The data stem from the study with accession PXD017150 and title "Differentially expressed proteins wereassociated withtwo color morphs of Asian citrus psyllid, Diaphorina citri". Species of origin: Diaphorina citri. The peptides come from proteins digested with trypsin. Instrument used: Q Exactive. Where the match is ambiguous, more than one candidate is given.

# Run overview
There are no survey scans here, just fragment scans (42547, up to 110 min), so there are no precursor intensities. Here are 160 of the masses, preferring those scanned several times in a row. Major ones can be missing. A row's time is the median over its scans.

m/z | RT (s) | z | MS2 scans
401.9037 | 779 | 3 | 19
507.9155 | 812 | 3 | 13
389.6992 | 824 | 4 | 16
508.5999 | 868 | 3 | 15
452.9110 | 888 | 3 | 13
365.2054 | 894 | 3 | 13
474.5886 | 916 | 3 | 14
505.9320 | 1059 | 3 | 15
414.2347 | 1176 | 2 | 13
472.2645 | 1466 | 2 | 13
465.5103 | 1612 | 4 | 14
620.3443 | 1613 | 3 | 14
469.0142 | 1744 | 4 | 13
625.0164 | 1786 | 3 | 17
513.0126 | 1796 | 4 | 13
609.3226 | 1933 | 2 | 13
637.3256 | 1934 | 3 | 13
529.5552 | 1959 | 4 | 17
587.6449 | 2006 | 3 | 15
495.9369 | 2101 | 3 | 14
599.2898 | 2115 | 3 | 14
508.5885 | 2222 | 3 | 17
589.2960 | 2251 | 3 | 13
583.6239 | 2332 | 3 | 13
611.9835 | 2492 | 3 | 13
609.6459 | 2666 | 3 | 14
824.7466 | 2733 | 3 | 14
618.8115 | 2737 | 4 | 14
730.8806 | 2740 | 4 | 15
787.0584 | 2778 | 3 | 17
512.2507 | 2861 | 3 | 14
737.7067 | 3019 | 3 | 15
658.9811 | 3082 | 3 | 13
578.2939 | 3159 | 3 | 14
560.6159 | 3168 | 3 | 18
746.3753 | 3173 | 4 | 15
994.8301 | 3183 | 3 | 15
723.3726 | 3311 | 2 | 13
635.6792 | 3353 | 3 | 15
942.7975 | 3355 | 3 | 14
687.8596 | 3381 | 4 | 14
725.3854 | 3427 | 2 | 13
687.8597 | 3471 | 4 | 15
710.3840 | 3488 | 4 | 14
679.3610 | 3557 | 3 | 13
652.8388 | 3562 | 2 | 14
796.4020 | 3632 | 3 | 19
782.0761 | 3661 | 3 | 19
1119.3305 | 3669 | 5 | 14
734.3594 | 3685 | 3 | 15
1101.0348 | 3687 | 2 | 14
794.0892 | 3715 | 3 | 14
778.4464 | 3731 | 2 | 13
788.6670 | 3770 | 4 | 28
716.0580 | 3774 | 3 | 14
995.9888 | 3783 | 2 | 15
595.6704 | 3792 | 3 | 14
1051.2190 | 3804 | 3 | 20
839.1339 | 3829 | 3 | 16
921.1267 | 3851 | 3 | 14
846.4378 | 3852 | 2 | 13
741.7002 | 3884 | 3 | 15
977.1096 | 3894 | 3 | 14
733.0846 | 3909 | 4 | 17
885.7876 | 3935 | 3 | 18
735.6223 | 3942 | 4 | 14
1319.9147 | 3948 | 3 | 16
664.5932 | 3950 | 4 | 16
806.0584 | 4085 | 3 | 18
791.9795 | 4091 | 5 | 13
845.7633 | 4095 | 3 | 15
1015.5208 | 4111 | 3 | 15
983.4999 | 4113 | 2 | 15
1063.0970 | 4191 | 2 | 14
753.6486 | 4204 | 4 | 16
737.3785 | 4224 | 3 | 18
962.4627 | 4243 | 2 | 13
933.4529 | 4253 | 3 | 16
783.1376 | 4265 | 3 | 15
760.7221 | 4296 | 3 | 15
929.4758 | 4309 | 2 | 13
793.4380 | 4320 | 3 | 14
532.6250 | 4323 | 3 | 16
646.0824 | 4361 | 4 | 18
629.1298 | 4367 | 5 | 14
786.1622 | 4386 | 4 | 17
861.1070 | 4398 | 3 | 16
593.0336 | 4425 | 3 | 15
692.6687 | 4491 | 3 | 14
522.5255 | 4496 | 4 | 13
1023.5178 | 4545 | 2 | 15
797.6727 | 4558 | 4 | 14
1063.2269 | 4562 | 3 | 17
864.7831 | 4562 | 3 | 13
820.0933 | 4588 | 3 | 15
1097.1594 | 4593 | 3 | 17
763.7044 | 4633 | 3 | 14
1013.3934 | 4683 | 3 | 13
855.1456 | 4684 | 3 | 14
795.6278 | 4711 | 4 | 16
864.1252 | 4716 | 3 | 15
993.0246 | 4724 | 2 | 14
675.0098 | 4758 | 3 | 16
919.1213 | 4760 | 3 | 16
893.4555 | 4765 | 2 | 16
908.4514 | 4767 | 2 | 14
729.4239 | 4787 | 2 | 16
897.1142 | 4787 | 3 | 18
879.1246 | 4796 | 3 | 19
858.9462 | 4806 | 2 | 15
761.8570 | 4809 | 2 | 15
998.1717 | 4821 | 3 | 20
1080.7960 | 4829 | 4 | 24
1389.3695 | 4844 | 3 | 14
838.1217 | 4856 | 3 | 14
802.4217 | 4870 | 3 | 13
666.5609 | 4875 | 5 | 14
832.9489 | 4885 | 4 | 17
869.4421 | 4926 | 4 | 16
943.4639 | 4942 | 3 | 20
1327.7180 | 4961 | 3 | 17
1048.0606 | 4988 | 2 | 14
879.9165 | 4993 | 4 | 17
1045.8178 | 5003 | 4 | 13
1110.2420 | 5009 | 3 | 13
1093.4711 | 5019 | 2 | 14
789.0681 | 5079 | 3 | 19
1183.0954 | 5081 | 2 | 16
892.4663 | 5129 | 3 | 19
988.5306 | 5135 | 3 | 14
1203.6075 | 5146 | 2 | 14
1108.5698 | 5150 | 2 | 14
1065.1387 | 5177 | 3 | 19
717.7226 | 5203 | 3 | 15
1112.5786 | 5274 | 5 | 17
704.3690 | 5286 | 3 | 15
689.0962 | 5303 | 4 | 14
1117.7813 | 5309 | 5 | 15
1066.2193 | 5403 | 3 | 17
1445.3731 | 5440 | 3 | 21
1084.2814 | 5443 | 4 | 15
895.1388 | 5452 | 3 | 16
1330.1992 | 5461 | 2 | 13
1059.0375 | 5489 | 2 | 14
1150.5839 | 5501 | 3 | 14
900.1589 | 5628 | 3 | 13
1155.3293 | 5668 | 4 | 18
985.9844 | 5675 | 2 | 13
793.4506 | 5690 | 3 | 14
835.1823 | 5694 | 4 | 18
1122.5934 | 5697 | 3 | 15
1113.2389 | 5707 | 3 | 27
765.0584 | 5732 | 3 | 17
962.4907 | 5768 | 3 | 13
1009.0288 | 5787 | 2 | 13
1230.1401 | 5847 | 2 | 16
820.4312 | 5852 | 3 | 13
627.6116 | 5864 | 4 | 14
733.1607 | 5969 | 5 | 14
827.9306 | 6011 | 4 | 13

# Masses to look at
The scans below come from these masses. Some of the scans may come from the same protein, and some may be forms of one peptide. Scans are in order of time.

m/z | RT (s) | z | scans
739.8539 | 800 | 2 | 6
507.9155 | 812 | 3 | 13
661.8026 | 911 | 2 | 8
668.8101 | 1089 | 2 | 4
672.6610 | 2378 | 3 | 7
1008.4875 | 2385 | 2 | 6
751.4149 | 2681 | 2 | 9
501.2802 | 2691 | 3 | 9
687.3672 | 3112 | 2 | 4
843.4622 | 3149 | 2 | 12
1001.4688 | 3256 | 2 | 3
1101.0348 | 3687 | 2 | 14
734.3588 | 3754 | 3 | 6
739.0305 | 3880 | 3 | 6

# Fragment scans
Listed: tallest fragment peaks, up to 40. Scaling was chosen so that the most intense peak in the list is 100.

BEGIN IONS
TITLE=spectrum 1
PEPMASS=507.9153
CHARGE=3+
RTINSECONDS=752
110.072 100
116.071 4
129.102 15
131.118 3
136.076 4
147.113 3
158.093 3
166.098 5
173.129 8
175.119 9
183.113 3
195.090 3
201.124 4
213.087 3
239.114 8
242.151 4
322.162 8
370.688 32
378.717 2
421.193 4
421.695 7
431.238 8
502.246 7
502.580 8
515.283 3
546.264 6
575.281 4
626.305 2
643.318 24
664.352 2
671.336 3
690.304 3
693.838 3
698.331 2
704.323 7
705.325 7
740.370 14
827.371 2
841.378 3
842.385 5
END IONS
Peak labels:
- y1, 175.119
- y4, 575.281
- y5, 704.323
- y6, 841.378
- y6^2+, 421.193
- b2, 239.114
- y1-NH3, 158.093
- precursor-NH3^3+, 502.246
- int(TV-CO), 173.129
- int(TV-H2O), 183.113
- int(TV), 201.124
- imm(H), 110.072
- precursor-NH3^3+ isotope, 502.580
Candidate peptides:
1) HTVETLHEEQE(me)R (20%)
2) HTVETLHEE(me)QER (20%)
From: Paramyosin, long form (LOC103508718, A0A3Q0IRX6), if the peptide is right

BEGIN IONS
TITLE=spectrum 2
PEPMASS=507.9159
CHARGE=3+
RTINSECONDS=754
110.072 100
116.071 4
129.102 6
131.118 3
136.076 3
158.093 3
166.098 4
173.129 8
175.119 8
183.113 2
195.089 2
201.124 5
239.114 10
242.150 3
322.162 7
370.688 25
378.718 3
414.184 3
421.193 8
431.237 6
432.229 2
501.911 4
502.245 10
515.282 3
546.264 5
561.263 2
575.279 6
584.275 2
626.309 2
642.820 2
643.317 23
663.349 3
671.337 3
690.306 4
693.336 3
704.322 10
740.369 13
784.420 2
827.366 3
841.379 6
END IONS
Peak labels:
- y1, 175.119
- y4, 575.279
- y5, 704.322
- y6, 841.379
- y6^2+, 421.193
- b2, 239.114
- y1-NH3, 158.093
- b6-H2O, 663.349
- precursor-H2O^3+, 501.911
- int(TV-CO), 173.129
- int(TV-H2O), 183.113
- int(TV), 201.124
- imm(H), 110.072
Candidate peptides:
1) HTVETLHEE(me)QER (20%)
2) HTVETLHE(me)EQER (10%)
3) HTVETLHEEQE(me)R (5%)
From: Paramyosin, long form (LOC103508718, A0A3Q0IRX6), if the peptide is right

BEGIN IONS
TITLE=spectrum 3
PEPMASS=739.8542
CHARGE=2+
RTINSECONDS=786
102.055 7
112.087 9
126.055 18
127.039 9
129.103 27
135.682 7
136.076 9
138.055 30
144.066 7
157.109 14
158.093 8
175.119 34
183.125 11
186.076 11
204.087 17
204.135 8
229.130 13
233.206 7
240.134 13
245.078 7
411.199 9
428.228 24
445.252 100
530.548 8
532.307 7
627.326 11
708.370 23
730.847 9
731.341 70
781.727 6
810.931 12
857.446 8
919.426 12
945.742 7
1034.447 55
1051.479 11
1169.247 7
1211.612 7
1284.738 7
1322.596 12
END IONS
Peak labels:
- y1, 175.119
- y4, 445.252
- y9, 1051.479
- y12, 1322.596
- b4, 428.228
- b6, 627.326
- b8, 919.426
- b9, 1034.447
- y1-H2O, 157.109
- y1-NH3, 158.093
- y2-NH3, 229.130
- b4-NH3, 411.199
- precursor-H2O^2+, 730.847
- precursor-NH3^2+, 731.341
- int(ED), 245.078
- imm(E), 102.055
- imm(R-NH3), 112.087
- imm(Y), 136.076
Candidate peptides:
1) RAAEQAYEDAQAR (99%)
From: Paramyosin, long form (LOC103508718, A0A3Q0IRX6)

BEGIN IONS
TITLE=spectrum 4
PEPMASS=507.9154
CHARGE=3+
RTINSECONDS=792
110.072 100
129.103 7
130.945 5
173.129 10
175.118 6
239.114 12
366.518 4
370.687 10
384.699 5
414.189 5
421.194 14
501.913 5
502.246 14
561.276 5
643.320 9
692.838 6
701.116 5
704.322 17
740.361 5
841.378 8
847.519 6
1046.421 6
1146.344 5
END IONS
Peak labels:
- y1, 175.118
- y5, 704.322
- y6, 841.378
- y6^2+, 421.194
- y11^2+, 692.838
- b2, 239.114
- precursor-H2O^3+, 501.913
- imm(H), 110.072
Candidate peptides:
1) HTVETLHE(me)EQER (15%)
2) HTVETLHEE(me)QER (15%)
3) HTVETLHEEQE(me)R (15%)
From: Paramyosin, long form (LOC103508718, A0A3Q0IRX6), if the peptide is right

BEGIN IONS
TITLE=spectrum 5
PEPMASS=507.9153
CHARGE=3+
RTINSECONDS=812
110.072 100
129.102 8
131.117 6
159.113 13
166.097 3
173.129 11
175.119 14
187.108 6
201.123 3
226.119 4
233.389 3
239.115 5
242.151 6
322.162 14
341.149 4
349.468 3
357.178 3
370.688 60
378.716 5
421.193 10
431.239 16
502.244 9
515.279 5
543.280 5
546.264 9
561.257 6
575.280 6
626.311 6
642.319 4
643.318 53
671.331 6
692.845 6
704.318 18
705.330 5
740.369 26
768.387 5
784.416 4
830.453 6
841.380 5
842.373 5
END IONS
Peak labels:
- y1, 175.119
- y4, 575.280
- y5, 704.318
- y6, 841.380
- y6^2+, 421.193
- y10^2+, 642.319
- y11^2+, 692.845
- b2, 239.115
- precursor-NH3^3+, 502.244
- imm(H), 110.072
Candidate peptides:
1) HTVETLHEEQE(me)R (35%)
2) HTVETLHEE(me)QER (35%)
3) HTVETLHE(me)EQER (15%)
From: Paramyosin, long form (LOC103508718, A0A3Q0IRX6)

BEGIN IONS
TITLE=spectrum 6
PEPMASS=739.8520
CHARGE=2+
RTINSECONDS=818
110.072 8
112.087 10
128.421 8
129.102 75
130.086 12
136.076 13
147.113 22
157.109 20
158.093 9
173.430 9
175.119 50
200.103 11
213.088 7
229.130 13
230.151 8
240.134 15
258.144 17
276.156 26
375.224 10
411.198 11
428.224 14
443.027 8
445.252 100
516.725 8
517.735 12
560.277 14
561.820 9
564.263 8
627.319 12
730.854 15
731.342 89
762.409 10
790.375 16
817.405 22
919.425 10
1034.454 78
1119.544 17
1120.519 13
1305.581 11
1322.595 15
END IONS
The same precursor as scan 3. Recurring here: that scan's b4, b6, b8, b9, y1, y4 and y12.
Peak labels:
- y1, 175.119
- y4, 445.252
- y5, 560.277
- y12, 1322.595
- b4, 428.224
- b6, 627.319
- b7, 790.375
- b8, 919.425
- b9, 1034.454
- b9^2+, 517.735
- y1-H2O, 157.109
- y1-NH3, 158.093
- y2-NH3, 229.130
- y12-NH3, 1305.581
- b4-NH3, 411.198
- precursor-H2O^2+, 730.854
- precursor-NH3^2+, 731.342
- int(QA), 200.103
- imm(R-NH3), 112.087
- imm(Y), 136.076
Candidate peptides:
1) RAAEQAYEDAQAR (99%)
From: Paramyosin, long form (LOC103508718, A0A3Q0IRX6)

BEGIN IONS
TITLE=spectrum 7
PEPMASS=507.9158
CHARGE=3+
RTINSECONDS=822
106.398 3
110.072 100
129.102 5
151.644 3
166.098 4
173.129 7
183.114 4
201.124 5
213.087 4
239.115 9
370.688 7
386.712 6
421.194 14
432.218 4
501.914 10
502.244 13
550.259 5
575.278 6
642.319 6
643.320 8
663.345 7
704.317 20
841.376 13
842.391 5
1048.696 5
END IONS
Peak labels:
- y3, 432.218
- y4, 575.278
- y5, 704.317
- y6, 841.376
- y6^2+, 421.194
- y10^2+, 642.319
- b2, 239.115
- b5-H2O, 550.259
- b6-H2O, 663.345
- precursor-H2O^3+, 501.914
- precursor-NH3^3+, 502.244
- int(TV-CO), 173.129
- int(TV-H2O), 183.114
- int(TV), 201.124
- imm(H), 110.072
Candidate peptides:
1) HTVETLHEE(me)QER (35%)
From: Paramyosin, long form (LOC103508718, A0A3Q0IRX6), if the peptide is right

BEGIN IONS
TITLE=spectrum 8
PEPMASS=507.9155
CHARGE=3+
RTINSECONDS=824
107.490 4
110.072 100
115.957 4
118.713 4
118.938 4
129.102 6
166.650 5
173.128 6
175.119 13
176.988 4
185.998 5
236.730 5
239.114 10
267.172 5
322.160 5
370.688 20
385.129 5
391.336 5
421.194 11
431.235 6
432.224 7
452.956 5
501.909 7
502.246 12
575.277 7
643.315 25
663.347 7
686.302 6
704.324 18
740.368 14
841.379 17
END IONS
Peak labels:
- y1, 175.119
- y3, 432.224
- y4, 575.277
- y5, 704.324
- y6, 841.379
- y6^2+, 421.194
- b2, 239.114
- y5-H2O, 686.302
- b6-H2O, 663.347
- precursor-H2O^3+, 501.909
- precursor-NH3^3+, 502.246
- imm(H), 110.072
Candidate peptides:
1) HTVETLHEE(me)QER (70%)
2) HTVETLHEEQE(me)R (15%)
3) HTVETLHE(me)EQER (5%)
From: Paramyosin, long form (LOC103508718, A0A3Q0IRX6)

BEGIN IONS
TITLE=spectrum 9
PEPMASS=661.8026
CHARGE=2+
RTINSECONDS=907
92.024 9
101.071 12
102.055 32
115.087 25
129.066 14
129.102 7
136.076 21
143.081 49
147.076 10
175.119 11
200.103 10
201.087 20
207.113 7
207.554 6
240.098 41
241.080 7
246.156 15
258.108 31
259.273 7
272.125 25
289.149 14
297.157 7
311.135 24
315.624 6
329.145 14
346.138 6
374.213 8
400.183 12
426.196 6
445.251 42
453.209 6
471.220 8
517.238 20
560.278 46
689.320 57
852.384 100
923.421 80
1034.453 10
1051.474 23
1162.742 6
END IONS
Compared with scan 6, the neutral mass is about 156.10 Da lighter. Recurring here: that scan's y1, y4 and y5. Shifted by that mass: scan 6's b4 to 272.125 (b3 here), b6 to 471.220 (b5 here).
Peak labels:
- y1, 175.119
- y2, 246.156
- y3, 374.213
- y4, 445.251
- y5, 560.278
- y6, 689.320
- y7, 852.384
- y8, 923.421
- y9, 1051.474
- b2, 143.081
- b3, 272.125
- b4, 400.183
- b5, 471.220
- y9-NH3, 1034.453
- y9-H2O^2+, 517.238
- b5-H2O, 453.209
- a2, 115.087
- int(QA), 200.103
- int(AE), 201.087
- int(EQ-H2O), 240.098
- int(EQ), 258.108
- int(AEQ-H2O), 311.135
- int(AEQ), 329.145
- imm(Q), 101.071
- imm(E), 102.055
- imm(Y), 136.076
Candidate peptides:
1) AAEQAYEDAQAR (99%)
From: Paramyosin, long form (LOC103508718, A0A3Q0IRX6)

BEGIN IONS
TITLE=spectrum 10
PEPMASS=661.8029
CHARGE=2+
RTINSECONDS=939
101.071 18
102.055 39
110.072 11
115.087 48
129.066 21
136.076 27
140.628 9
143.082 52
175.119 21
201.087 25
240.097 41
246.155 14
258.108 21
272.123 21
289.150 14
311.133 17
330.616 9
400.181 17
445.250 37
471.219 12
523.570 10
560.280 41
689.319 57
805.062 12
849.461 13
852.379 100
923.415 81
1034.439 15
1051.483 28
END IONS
Same precursor as scan 9. Recurring here: scan 9's y1, y2, y4, y5, y6, y7, y8 and y9.
Peak labels:
- y1, 175.119
- y2, 246.155
- y4, 445.250
- y5, 560.280
- y6, 689.319
- y7, 852.379
- y8, 923.415
- y9, 1051.483
- b2, 143.082
- b3, 272.123
- b4, 400.181
- b5, 471.219
- y9-NH3, 1034.439
- a2, 115.087
- int(AE), 201.087
- int(EQ-H2O), 240.097
- int(EQ), 258.108
- imm(Q), 101.071
- imm(E), 102.055
- imm(Y), 136.076
Candidate peptides:
1) AAEQAYEDAQAR (99%)
From: Paramyosin, long form (LOC103508718, A0A3Q0IRX6)

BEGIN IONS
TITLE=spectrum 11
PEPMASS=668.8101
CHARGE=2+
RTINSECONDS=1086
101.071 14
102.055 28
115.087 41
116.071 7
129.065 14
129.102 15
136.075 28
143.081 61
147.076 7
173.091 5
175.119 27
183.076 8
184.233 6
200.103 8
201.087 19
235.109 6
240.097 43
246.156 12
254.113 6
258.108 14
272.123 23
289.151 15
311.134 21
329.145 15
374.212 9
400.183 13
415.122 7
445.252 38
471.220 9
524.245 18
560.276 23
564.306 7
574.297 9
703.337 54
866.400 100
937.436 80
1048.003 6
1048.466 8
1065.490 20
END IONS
Relative to scan 10, this peptide measures about 14.01 Da heavier. The peaks in common include scan 10's b2, b3, b4, b5, y1, y2, y4 and y5. Moved by the same mass: that scan's y6 to 703.337, y7 to 866.400, y8 to 937.436, y9 to 1065.490.
Peak labels:
- y1, 175.119
- y2, 246.156
- y3, 374.212
- y4, 445.252
- y5, 560.276
- y6, 703.337
- y7, 866.400
- y8, 937.436
- y9, 1065.490
- b2, 143.081
- b3, 272.123
- b4, 400.183
- b5, 471.220
- y9-NH3, 1048.466
- y9-H2O^2+, 524.245
- b3-H2O, 254.113
- a2, 115.087
- int(AE-CO), 173.091
- int(AE-H2O), 183.076
- int(QA), 200.103
- int(AE), 201.087
- int(AY), 235.109
- int(EQ-H2O), 240.097
- int(EQ), 258.108
- int(AEQ-H2O), 311.134
- int(AEQ), 329.145
- imm(Q), 101.071
- imm(E), 102.055
- imm(Y), 136.075
Candidate peptides:
1) AAEQAYE(me)DAQAR (80%)
2) AAEQAYED(me)AQAR (10%)
From: Paramyosin, long form (LOC103508718, A0A3Q0IRX6)

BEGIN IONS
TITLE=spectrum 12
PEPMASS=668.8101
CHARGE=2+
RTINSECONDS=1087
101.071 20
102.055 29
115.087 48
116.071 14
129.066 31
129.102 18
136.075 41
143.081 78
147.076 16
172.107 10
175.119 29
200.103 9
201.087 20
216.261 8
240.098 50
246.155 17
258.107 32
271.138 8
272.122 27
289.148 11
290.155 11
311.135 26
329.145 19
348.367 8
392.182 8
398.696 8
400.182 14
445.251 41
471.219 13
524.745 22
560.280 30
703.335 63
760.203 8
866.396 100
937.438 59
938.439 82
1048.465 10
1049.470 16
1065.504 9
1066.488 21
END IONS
Compared with scan 10, this peptide measures about 14.01 Da heavier. Shared peaks include that scan's b2, b3, b4, b5, y1, y2, y4 and y5. Shifted by that mass: scan 10's y6 to 703.335, y7 to 866.396, y8 to 937.438, y9 to 1065.504.
Peak labels:
- y1, 175.119
- y2, 246.155
- y4, 445.251
- y5, 560.280
- y6, 703.335
- y7, 866.396
- y8, 937.438
- y9, 1065.504
- b2, 143.081
- b3, 272.122
- b4, 400.182
- b5, 471.219
- y9-NH3, 1048.465
- a2, 115.087
- int(QA-CO), 172.107
- int(QA), 200.103
- int(AE), 201.087
- int(EQ-H2O), 240.098
- int(EQ), 258.107
- int(AQA), 271.138
- int(AEQ-H2O), 311.135
- int(AEQ), 329.145
- imm(Q), 101.071
- imm(E), 102.055
- imm(Y), 136.075
Candidate peptides:
1) AAEQAYE(me)DAQAR (90%)
From: Paramyosin, long form (LOC103508718, A0A3Q0IRX6)

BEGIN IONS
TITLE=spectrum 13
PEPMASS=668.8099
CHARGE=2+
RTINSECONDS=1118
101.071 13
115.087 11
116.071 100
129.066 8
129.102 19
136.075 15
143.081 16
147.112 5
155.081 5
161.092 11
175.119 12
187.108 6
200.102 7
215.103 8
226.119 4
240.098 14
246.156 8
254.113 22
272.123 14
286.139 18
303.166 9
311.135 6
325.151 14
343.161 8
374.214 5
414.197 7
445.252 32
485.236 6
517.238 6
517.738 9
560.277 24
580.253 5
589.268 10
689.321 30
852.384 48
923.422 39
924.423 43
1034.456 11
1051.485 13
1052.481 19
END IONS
Same precursor as scan 12. A modification may sit on another residue here, which would move the fragments between the two sites. The peaks in common include scan 12's b2, y1, y2, y4 and y5.
Peak labels:
- y1, 175.119
- y2, 246.156
- y3, 374.214
- y4, 445.252
- y5, 560.277
- y6, 689.321
- y7, 852.384
- y8, 923.422
- y9, 1051.485
- b2, 143.081
- b3, 286.139
- b4, 414.197
- b5, 485.236
- y9-NH3, 1034.456
- y9-H2O^2+, 517.238
- a2, 115.087
- int(AE(me)-CO), 187.108
- int(QA), 200.102
- int(AE(me)), 215.103
- int(E(me)Q-H2O), 254.113
- int(E(me)Q), 272.123
- int(AE(me)Q-H2O), 325.151
- int(AE(me)Q), 343.161
- imm(Q), 101.071
- imm(Y), 136.075
- y8 isotope, 924.423
Candidate peptides:
1) AAE(me)QAYEDAQAR (90%)
From: Paramyosin, long form (LOC103508718, A0A3Q0IRX6)

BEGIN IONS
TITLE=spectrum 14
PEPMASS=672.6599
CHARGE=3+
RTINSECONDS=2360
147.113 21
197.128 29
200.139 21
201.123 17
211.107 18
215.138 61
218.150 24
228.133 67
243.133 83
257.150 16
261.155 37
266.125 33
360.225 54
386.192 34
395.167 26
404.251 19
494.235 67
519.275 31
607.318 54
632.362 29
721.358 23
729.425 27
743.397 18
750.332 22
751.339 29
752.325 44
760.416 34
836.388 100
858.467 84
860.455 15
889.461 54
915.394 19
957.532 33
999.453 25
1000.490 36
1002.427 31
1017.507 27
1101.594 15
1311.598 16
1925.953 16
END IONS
Peak labels:
- y1, 147.113
- y2, 218.150
- y4, 404.251
- y5, 519.275
- y6, 632.362
- y7, 760.416
- y8, 889.461
- y9, 1017.507
- b2, 266.125
- b3, 395.167
- b4, 494.235
- b5, 607.318
- b6, 721.358
- b7, 836.388
- b8, 999.453
- y2-H2O, 200.139
- y2-NH3, 201.123
- y7-NH3, 743.397
- y9-NH3, 1000.490
- int(IN), 228.133
Candidate peptides:
1) HQEVINDYQEQLDSVAK (99%)
From: Paramyosin, long form (LOC103508718, A0A3Q0IRX6)

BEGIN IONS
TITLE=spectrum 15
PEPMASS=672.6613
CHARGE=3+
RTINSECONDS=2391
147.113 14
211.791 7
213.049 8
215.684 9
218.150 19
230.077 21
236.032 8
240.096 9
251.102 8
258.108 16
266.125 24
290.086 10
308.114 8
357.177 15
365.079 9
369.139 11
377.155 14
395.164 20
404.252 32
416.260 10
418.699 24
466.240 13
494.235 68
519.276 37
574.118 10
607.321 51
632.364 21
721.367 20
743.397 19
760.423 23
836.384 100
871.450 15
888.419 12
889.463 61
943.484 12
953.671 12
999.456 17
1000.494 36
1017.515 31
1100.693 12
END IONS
The same precursor as scan 14. Shared peaks include scan 14's y1, y2, y4, y5, y6, y7, y8 and y9.
Peak labels:
- y1, 147.113
- y2, 218.150
- y4, 404.252
- y5, 519.276
- y6, 632.364
- y7, 760.423
- y8, 889.463
- y9, 1017.515
- b2, 266.125
- b3, 395.164
- b4, 494.235
- b5, 607.321
- b6, 721.367
- b7, 836.384
- b7^2+, 418.699
- b8, 999.456
- y7-NH3, 743.397
- y8-H2O, 871.450
- y9-NH3, 1000.494
- b3-H2O, 377.155
- a4, 466.240
- int(ND), 230.077
- int(QE-H2O), 240.096
- int(QE), 258.108
- int(QEV), 357.177
Candidate peptides:
1) HQEVINDYQEQLDSVAK (99%)
From: Paramyosin, long form (LOC103508718, A0A3Q0IRX6)

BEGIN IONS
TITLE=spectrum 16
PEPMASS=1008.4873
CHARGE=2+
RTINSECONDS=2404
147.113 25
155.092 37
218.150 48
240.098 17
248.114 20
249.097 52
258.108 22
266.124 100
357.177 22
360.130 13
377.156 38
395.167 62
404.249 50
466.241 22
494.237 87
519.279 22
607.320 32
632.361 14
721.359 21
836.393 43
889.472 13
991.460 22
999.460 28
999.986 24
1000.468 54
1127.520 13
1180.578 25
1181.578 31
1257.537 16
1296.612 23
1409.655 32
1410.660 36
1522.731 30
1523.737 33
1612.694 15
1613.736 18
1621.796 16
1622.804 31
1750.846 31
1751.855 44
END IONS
Same neutral mass as scan 15, in a different charge state and at about the same time. Shared peaks include scan 15's b7, b8, y1, y2, y4, y5, y6 and y8.
Peak labels:
- y1, 147.113
- y2, 218.150
- y4, 404.249
- y5, 519.279
- y6, 632.361
- y8, 889.472
- y10, 1180.578
- y12, 1409.655
- y13, 1522.731
- y14, 1621.796
- y15, 1750.846
- b2, 266.124
- b3, 395.167
- b4, 494.237
- b5, 607.320
- b6, 721.359
- b7, 836.393
- b8, 999.460
- b9, 1127.520
- b13, 1612.694
- b2-H2O, 248.114
- b2-NH3, 249.097
- b3-H2O, 377.156
- a4, 466.241
- precursor-NH3^2+, 999.986
- int(QE-H2O), 240.098
- int(QE), 258.108
- int(QEV), 357.177
- y10 isotope, 1181.578
- y12 isotope, 1410.660
- y13 isotope, 1523.737
- y15 isotope, 1751.855
Candidate peptides:
1) HQEVINDYQEQLDSVAK (99%)
From: Paramyosin, long form (LOC103508718, A0A3Q0IRX6)

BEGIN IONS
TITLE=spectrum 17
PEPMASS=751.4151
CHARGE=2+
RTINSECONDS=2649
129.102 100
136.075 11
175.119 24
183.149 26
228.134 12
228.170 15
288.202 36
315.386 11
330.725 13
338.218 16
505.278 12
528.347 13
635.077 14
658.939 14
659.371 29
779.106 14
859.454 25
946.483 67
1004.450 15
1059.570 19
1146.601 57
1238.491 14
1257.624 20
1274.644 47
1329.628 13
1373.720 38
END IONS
Peak labels:
- y1, 175.119
- y2, 288.202
- y5, 659.371
- y7, 859.454
- y8, 946.483
- y9, 1059.570
- y10, 1146.601
- y11, 1274.644
- y12, 1373.720
- b2, 228.170
- y11-NH3, 1257.624
- b3-H2O, 338.218
- int(VQ), 228.134
Candidate peptides:
1) KVQSLSAELEELR (99%)
From: Paramyosin, long form (LOC103508718, A0A3Q0IRX6)

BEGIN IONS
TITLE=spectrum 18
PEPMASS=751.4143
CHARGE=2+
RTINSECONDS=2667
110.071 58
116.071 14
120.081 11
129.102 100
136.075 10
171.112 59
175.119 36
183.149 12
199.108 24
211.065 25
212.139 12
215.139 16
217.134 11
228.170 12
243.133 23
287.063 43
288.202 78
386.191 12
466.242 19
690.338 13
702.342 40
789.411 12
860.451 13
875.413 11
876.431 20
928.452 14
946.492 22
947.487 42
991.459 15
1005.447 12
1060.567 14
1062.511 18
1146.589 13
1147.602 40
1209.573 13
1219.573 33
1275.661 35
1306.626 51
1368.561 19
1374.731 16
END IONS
Same precursor as scan 17 and at about the same time. Shared peaks include scan 17's b2, y1, y2 and y10.
Peak labels:
- y1, 175.119
- y2, 288.202
- y10, 1146.589
- b2, 228.170
Candidate peptides:
1) KVQSLSAELEELR (90%)
From: Paramyosin, long form (LOC103508718, A0A3Q0IRX6)

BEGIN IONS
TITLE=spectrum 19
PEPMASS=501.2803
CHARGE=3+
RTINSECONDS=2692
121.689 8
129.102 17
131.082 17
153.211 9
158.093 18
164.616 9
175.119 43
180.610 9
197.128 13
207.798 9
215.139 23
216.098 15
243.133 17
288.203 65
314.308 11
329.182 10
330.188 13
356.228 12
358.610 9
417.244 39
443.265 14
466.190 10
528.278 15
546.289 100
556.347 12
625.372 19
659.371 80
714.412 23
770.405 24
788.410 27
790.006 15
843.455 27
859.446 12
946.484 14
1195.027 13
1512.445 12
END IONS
The same neutral mass as scan 17, in a different charge state. Shared peaks include that scan's y1, y2, y5, y7 and y8.
Peak labels:
- y1, 175.119
- y2, 288.203
- y3, 417.244
- y4, 546.289
- y5, 659.371
- y5^2+, 330.188
- y6, 788.410
- y7, 859.446
- y8, 946.484
- b3, 356.228
- b4, 443.265
- b5, 556.347
- b7, 714.412
- b8, 843.455
- y1-NH3, 158.093
- y4-H2O, 528.278
- y6-H2O, 770.405
- b6-H2O, 625.372
- int(EL-CO), 215.139
- int(QS), 216.098
- int(EL), 243.133
- int(QSL), 329.182
Candidate peptides:
1) KVQSLSAELEELR (99%)
From: Paramyosin, long form (LOC103508718, A0A3Q0IRX6)

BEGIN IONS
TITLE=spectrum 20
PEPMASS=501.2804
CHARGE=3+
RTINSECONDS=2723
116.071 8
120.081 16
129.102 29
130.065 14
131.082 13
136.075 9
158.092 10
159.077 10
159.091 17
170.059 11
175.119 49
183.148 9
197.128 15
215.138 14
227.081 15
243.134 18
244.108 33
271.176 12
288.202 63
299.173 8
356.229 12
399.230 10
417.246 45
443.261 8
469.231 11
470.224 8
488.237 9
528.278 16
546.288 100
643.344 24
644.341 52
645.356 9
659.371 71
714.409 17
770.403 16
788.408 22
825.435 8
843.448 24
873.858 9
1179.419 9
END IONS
The same precursor as scan 19. Shared peaks include that scan's b7, b8, y1, y2, y3, y4, y5 and y6.
Peak labels:
- y1, 175.119
- y2, 288.202
- y3, 417.246
- y4, 546.288
- y5, 659.371
- y6, 788.408
- b3, 356.229
- b4, 443.261
- b7, 714.409
- b8, 843.448
- y1-NH3, 158.092
- y2-NH3, 271.176
- y3-H2O, 399.230
- y4-H2O, 528.278
- y6-H2O, 770.403
- int(SA-CO), 131.082
- int(SA), 159.077
- int(EL-CO), 215.138
- int(EL), 243.134
Candidate peptides:
1) KVQSLSAELEELR (99%)
From: Paramyosin, long form (LOC103508718, A0A3Q0IRX6)

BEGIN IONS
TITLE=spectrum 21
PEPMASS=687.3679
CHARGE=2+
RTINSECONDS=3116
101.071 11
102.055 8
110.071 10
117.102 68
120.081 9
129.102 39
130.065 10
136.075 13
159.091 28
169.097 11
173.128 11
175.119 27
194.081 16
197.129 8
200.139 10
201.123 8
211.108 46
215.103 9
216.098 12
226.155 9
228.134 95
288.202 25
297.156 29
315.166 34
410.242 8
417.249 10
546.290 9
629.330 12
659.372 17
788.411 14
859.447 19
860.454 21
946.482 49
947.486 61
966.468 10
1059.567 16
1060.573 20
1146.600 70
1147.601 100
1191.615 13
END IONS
Relative to scan 18, this peptide measures about 128.09 Da lighter. Recurring here: scan 18's y1, y2 and y10.
Peak labels:
- y1, 175.119
- y2, 288.202
- y3, 417.249
- y4, 546.290
- y5, 659.372
- y6, 788.411
- y7, 859.447
- y8, 946.482
- y9, 1059.567
- y10, 1146.600
- b2, 228.134
- b3, 315.166
- b2-NH3, 211.108
- b3-H2O, 297.156
- b4-H2O, 410.242
- a2, 200.139
- int(SL-CO), 173.128
- int(SL), 201.123
- int(QS), 216.098
- imm(Q), 101.071
- imm(E), 102.055
- y7 isotope, 860.454
- y9 isotope, 1060.573
Candidate peptides:
1) VQSLSAELEELR (99%)
From: Paramyosin, long form (LOC103508718, A0A3Q0IRX6)

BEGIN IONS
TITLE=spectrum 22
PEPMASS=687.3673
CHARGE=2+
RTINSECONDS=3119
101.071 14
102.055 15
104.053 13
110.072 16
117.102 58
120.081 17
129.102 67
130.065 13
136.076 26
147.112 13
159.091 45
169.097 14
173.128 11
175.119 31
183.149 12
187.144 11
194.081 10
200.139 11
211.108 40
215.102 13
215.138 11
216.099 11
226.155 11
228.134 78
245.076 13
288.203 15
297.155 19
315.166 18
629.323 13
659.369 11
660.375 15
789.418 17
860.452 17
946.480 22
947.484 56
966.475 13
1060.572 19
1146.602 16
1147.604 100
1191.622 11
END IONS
Same precursor as scan 21 and at about the same time. Shared peaks include that scan's b2, b3, y1, y2, y5, y8 and y10.
Peak labels:
- y1, 175.119
- y2, 288.203
- y5, 659.369
- y8, 946.480
- y10, 1146.602
- b2, 228.134
- b3, 315.166
- y11-NH3^2+, 629.323
- b2-NH3, 211.108
- b3-H2O, 297.155
- a2, 200.139
- imm(Q), 101.071
- imm(E), 102.055
Candidate peptides:
1) VQSLSAELEELR (99%)
From: Paramyosin, long form (LOC103508718, A0A3Q0IRX6)

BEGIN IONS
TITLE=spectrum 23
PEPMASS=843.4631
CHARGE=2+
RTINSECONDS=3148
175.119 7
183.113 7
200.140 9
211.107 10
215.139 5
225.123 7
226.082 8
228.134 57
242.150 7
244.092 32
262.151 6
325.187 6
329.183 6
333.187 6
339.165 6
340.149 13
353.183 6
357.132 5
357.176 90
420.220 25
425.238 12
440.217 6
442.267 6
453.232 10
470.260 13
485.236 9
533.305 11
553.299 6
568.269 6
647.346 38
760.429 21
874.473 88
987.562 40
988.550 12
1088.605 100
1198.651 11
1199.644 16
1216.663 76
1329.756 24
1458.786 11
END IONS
Peak labels:
- y1, 175.119
- y2, 262.151
- y3, 333.187
- y4, 420.220
- y5, 533.305
- y6, 647.346
- y7, 760.429
- y8, 874.473
- y9, 987.562
- y10, 1088.605
- y11, 1216.663
- y12, 1329.756
- y13, 1458.786
- b2, 228.134
- b3, 357.176
- b4, 470.260
- y11-H2O, 1198.651
- y11-NH3, 1199.644
- b2-NH3, 211.107
- b3-H2O, 339.165
- b3-NH3, 340.149
- b4-NH3, 453.232
- a2, 200.140
- a3, 329.183
- a4, 442.267
- int(TI), 215.139
- int(NE-H2O), 226.082
- int(LQ), 242.150
- int(NE), 244.092
- int(NELQ), 485.236
Candidate peptides:
1) INELQTININLSASR (99%)
From: Paramyosin, long form (LOC103508718, A0A3Q0IRX6)

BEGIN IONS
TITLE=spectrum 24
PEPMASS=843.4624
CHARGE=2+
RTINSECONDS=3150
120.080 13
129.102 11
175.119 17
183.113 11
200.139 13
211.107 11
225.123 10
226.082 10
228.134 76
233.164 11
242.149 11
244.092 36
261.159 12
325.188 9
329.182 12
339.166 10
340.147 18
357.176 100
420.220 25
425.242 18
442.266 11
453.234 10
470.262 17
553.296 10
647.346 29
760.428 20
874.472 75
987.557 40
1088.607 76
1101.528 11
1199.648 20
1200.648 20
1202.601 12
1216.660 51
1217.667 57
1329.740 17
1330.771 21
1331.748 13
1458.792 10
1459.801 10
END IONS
The same precursor as scan 23 and at about the same time. The peaks in common include that scan's y6, y7, y8, y9, y10, y11, y12 and y13.
Peak labels:
- y1, 175.119
- y4, 420.220
- y6, 647.346
- y7, 760.428
- y8, 874.472
- y9, 987.557
- y10, 1088.607
- y11, 1216.660
- y12, 1329.740
- y13, 1458.792
- b2, 228.134
- b3, 357.176
- b4, 470.262
- y11-NH3, 1199.648
- b2-NH3, 211.107
- b3-H2O, 339.166
- b3-NH3, 340.147
- b4-NH3, 453.234
- a2, 200.139
- a3, 329.182
- a4, 442.266
- int(NE-H2O), 226.082
- int(LQ), 242.149
- int(NE), 244.092
- y11-NH3 isotope, 1200.648
- y11 isotope, 1217.667
- y13 isotope, 1459.801
Candidate peptides:
1) INELQTININLSASR (99%)
From: Paramyosin, long form (LOC103508718, A0A3Q0IRX6)

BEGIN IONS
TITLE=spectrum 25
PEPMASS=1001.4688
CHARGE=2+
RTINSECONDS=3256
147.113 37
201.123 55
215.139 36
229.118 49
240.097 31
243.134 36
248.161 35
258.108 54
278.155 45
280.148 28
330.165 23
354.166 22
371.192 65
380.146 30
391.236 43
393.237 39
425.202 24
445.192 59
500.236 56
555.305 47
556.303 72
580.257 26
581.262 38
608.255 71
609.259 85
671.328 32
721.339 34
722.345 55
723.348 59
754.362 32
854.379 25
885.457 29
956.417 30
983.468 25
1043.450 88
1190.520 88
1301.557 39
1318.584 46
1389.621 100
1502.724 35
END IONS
Peak labels:
- y1, 147.113
- y2, 248.161
- y6, 754.362
- y8, 956.417
- y9, 1043.450
- y10, 1190.520
- y11, 1318.584
- y12, 1389.621
- b2, 243.134
- b3, 371.192
- b4, 500.236
- y11-NH3, 1301.557
- b3-NH3, 354.166
- a2, 215.139
- int(VT), 201.123
- int(EV), 229.118
- int(EQ-H2O), 240.097
- int(EQ), 258.108
- int(EVT), 330.165
- int(DEVT), 445.192
Candidate peptides:
1) LEQELAQFSSDYDEVTK (99%)
From: Paramyosin, long form (LOC103508718, A0A3Q0IRX6)

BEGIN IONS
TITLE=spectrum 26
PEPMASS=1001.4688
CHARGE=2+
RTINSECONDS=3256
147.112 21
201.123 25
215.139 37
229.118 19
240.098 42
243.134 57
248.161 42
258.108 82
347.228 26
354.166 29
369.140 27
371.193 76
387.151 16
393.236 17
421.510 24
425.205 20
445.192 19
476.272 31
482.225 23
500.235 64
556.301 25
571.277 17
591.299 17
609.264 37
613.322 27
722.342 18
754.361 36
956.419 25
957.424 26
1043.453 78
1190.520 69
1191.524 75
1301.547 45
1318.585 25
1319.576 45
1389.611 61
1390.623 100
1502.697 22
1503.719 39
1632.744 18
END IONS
Same precursor as scan 25 and at about the same time. Recurring here: that scan's y1, y2, y6, y8, y9, y10, y11 and y12.
Peak labels:
- y1, 147.112
- y2, 248.161
- y3, 347.228
- y4, 476.272
- y5, 591.299
- y6, 754.361
- y8, 956.419
- y9, 1043.453
- y10, 1190.520
- y11, 1318.585
- y12, 1389.611
- y13, 1502.697
- b2, 243.134
- b3, 371.193
- b4, 500.235
- b5, 613.322
- y11-NH3, 1301.547
- b3-NH3, 354.166
- b4-H2O, 482.225
- a2, 215.139
- int(VT), 201.123
- int(EV), 229.118
- int(EQ-H2O), 240.098
- int(EQ), 258.108
- int(EQE-H2O), 369.140
- int(EQE), 387.151
- int(DEVT), 445.192
- y8 isotope, 957.424
- y10 isotope, 1191.524
- y12 isotope, 1390.623
Candidate peptides:
1) LEQELAQFSSDYDEVTK (99%)
From: Paramyosin, long form (LOC103508718, A0A3Q0IRX6)

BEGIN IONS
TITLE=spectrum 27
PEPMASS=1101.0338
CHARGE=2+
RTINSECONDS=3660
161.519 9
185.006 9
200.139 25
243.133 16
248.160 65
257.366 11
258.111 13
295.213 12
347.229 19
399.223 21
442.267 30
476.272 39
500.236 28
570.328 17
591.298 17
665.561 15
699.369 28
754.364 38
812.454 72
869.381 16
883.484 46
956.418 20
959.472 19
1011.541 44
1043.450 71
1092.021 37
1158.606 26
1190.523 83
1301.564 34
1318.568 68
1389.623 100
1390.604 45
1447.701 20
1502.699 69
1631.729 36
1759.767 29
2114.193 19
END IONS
Compared with scan 25, the neutral mass is about 199.13 Da heavier. The peaks in common include scan 25's y2, y6, y8, y9, y10, y11 and y12. Moved by the same mass: that scan's b2 to 442.267 (b4 here), b3 to 570.328 (b5 here), b4 to 699.369 (b6 here).
Peak labels:
- y2, 248.160
- y3, 347.229
- y4, 476.272
- y5, 591.298
- y6, 754.364
- y7, 869.381
- y8, 956.418
- y9, 1043.450
- y10, 1190.523
- y11, 1318.568
- y12, 1389.623
- y13, 1502.699
- y14, 1631.729
- y15, 1759.767
- b2, 200.139
- b4, 442.267
- b5, 570.328
- b6, 699.369
- b7, 812.454
- b8, 883.484
- b9, 1011.541
- b10, 1158.606
- b13, 1447.701
- y11-NH3, 1301.564
- b3-H2O, 295.213
- precursor-H2O^2+, 1092.021
- int(LE), 243.133
- int(LEQE), 500.236
Candidate peptides:
1) AKLEQELAQFSSDYDEVTK (99%)
From: Paramyosin, long form (LOC103508718, A0A3Q0IRX6)

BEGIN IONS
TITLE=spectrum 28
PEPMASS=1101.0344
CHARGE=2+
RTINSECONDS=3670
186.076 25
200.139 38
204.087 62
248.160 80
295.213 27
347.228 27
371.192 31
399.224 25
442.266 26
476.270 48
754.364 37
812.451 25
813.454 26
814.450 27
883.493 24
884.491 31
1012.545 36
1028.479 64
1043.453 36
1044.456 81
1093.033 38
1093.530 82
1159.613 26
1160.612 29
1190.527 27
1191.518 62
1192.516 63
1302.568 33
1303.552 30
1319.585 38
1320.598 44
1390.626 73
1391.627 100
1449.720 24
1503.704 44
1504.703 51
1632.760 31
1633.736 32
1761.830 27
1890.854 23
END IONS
Same precursor as scan 27 and at about the same time. The peaks in common include that scan's b7, b8, y2, y3, y4, y6, y9 and y10.
Peak labels:
- y2, 248.160
- y3, 347.228
- y4, 476.270
- y6, 754.364
- y9, 1043.453
- y10, 1190.527
- b2, 200.139
- b4, 442.266
- b7, 812.451
- b8, 883.493
- b3-H2O, 295.213
- int(LEQ), 371.192
- b7 isotope, 813.454
- b7 2nd isotope, 814.450
Candidate peptides:
1) AKLEQELAQFSSDYDEVTK (99%)
From: Paramyosin, long form (LOC103508718, A0A3Q0IRX6)

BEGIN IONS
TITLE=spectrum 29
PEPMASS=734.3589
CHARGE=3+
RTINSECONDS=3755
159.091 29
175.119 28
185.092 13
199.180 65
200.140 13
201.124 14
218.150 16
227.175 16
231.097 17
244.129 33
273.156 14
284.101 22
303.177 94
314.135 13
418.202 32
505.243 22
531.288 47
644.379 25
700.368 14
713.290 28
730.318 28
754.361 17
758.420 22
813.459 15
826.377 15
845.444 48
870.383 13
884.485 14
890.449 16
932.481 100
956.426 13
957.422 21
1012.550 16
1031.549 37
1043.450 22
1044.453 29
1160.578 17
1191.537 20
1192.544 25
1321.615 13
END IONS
The same neutral mass as scan 28, in a different charge state. Recurring here: scan 28's b2, y6 and y9.
Peak labels:
- y6, 754.361
- y8, 956.426
- y9, 1043.450
- b2, 200.140
Candidate peptides:
1) AKLEQELAQFSSDYDEVTK (60%)
From: Paramyosin, long form (LOC103508718, A0A3Q0IRX6), if the peptide is right

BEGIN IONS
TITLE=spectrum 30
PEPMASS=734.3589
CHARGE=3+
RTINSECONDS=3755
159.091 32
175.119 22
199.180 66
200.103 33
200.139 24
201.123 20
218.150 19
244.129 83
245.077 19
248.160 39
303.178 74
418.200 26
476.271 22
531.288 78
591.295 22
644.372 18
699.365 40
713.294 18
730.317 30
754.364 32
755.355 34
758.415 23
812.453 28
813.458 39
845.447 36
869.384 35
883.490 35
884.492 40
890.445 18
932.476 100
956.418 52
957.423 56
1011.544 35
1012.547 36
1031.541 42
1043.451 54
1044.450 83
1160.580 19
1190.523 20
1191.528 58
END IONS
Same neutral mass as scan 28, in a different charge state. Recurring here: scan 28's b2, b7, b8, y2, y4, y6, y9 and y10.
Peak labels:
- y2, 248.160
- y4, 476.271
- y5, 591.295
- y6, 754.364
- y7, 869.384
- y8, 956.418
- y9, 1043.451
- y10, 1190.523
- b2, 200.139
- b6, 699.365
- b7, 812.453
- b8, 883.490
- b9, 1011.544
- y8 isotope, 957.423
- b9 isotope, 1012.547
Candidate peptides:
1) AKLEQELAQFSSDYDEVTK (99%)
From: Paramyosin, long form (LOC103508718, A0A3Q0IRX6)

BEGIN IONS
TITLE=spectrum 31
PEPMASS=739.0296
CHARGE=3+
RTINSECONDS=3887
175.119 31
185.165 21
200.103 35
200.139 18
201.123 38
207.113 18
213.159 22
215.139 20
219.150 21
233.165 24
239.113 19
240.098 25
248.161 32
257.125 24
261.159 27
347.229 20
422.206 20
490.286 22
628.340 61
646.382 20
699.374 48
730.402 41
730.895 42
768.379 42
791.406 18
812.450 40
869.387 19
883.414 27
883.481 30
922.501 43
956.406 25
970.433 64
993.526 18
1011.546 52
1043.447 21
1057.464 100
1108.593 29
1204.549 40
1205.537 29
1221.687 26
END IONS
Compared with scan 30, this peptide measures about 14.01 Da heavier. Shared peaks include scan 30's b2, b6, b7, b8, b9 and y2. Shifted by that mass: that scan's y4 to 490.286, y6 to 768.379, y7 to 883.414, y8 to 970.433, y9 to 1057.464.
Peak labels:
- y2, 248.161
- y3, 347.229
- y4, 490.286
- y6, 768.379
- y7, 883.414
- y8, 970.433
- y9, 1057.464
- y10, 1204.549
- b2, 200.139
- b6, 699.374
- b7, 812.450
- b8, 883.481
- b9, 1011.546
- b9-H2O, 993.526
- int(AQ), 200.103
- int(VT), 201.123
Candidate peptides:
1) AKLEQELAQFSSDYDE(me)VTK (85%)
From: Paramyosin, long form (LOC103508718, A0A3Q0IRX6)

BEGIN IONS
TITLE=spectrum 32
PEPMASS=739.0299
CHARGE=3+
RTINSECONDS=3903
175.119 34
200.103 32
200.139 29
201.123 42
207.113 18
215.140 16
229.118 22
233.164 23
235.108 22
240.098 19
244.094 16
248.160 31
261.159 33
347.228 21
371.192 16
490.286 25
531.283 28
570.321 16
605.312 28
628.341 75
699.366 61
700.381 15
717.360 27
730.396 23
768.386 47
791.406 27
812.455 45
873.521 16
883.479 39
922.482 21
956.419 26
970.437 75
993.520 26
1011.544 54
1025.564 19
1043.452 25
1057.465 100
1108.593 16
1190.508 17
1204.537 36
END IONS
Same precursor as scan 31 and at about the same time. Shared peaks include scan 31's b8, b9, y2, y3, y4, y8, y9 and y10.
Peak labels:
- y2, 248.160
- y3, 347.228
- y4, 490.286
- y5, 605.312
- y8, 970.437
- y9, 1057.465
- y10, 1204.537
- b2, 200.139
- b5, 570.321
- b6, 699.366
- b7, 812.455
- b8, 883.479
- b9, 1011.544
- int(AQ), 200.103
- int(VT), 201.123
- int(FS-CO), 207.113
- int(FS), 235.108
- int(LEQ), 371.192
Candidate peptides:
1) AKLEQELAQFSSDYDE(me)VTK (85%)
From: Paramyosin, long form (LOC103508718, A0A3Q0IRX6)

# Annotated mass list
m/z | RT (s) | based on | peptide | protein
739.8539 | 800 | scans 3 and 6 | RAAEQAYEDAQAR | Paramyosin, long form (A0A3Q0IRX6)
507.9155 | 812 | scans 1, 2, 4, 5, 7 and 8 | HTVETLHEE(me)QER (site uncertain) | Paramyosin, long form (A0A3Q0IRX6)
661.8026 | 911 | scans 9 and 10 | AAEQAYEDAQAR | Paramyosin, long form (A0A3Q0IRX6)
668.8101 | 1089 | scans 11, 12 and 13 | AAE(me)QAYEDAQAR | Paramyosin, long form (A0A3Q0IRX6)
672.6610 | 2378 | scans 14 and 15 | HQEVINDYQEQLDSVAK | Paramyosin, long form (A0A3Q0IRX6)
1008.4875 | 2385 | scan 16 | HQEVINDYQEQLDSVAK | Paramyosin, long form (A0A3Q0IRX6)
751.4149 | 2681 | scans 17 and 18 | KVQSLSAELEELR | Paramyosin, long form (A0A3Q0IRX6)
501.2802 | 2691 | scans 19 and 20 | KVQSLSAELEELR | Paramyosin, long form (A0A3Q0IRX6)
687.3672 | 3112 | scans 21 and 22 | VQSLSAELEELR | Paramyosin, long form (A0A3Q0IRX6)
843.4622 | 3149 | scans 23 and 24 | INELQTININLSASR | Paramyosin, long form (A0A3Q0IRX6)
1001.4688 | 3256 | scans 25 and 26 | LEQELAQFSSDYDEVTK | Paramyosin, long form (A0A3Q0IRX6)
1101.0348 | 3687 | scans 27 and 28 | AKLEQELAQFSSDYDEVTK | Paramyosin, long form (A0A3Q0IRX6)
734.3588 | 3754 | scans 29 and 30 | AKLEQELAQFSSDYDEVTK | Paramyosin, long form (A0A3Q0IRX6)
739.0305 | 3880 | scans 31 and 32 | AKLEQELAQFSSDYDE(me)VTK | Paramyosin, long form (A0A3Q0IRX6)

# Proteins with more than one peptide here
- Scans 3, 5, 6, 8, 9, 10, 11, 12, 13, 14, 15, 16, 17, 18, 19, 20, 21, 22, 23, 24, 25, 26, 27, 28, 30, 31 and 32: 9 peptides of Paramyosin, long form (LOC103508718, A0A3Q0IRX6). These scans cover residues 725-741, 1077-1089, 1100-1146 and 1164-1175 of its 1349 residues. Scans 1, 2, 4, 7 and 29 may belong here too.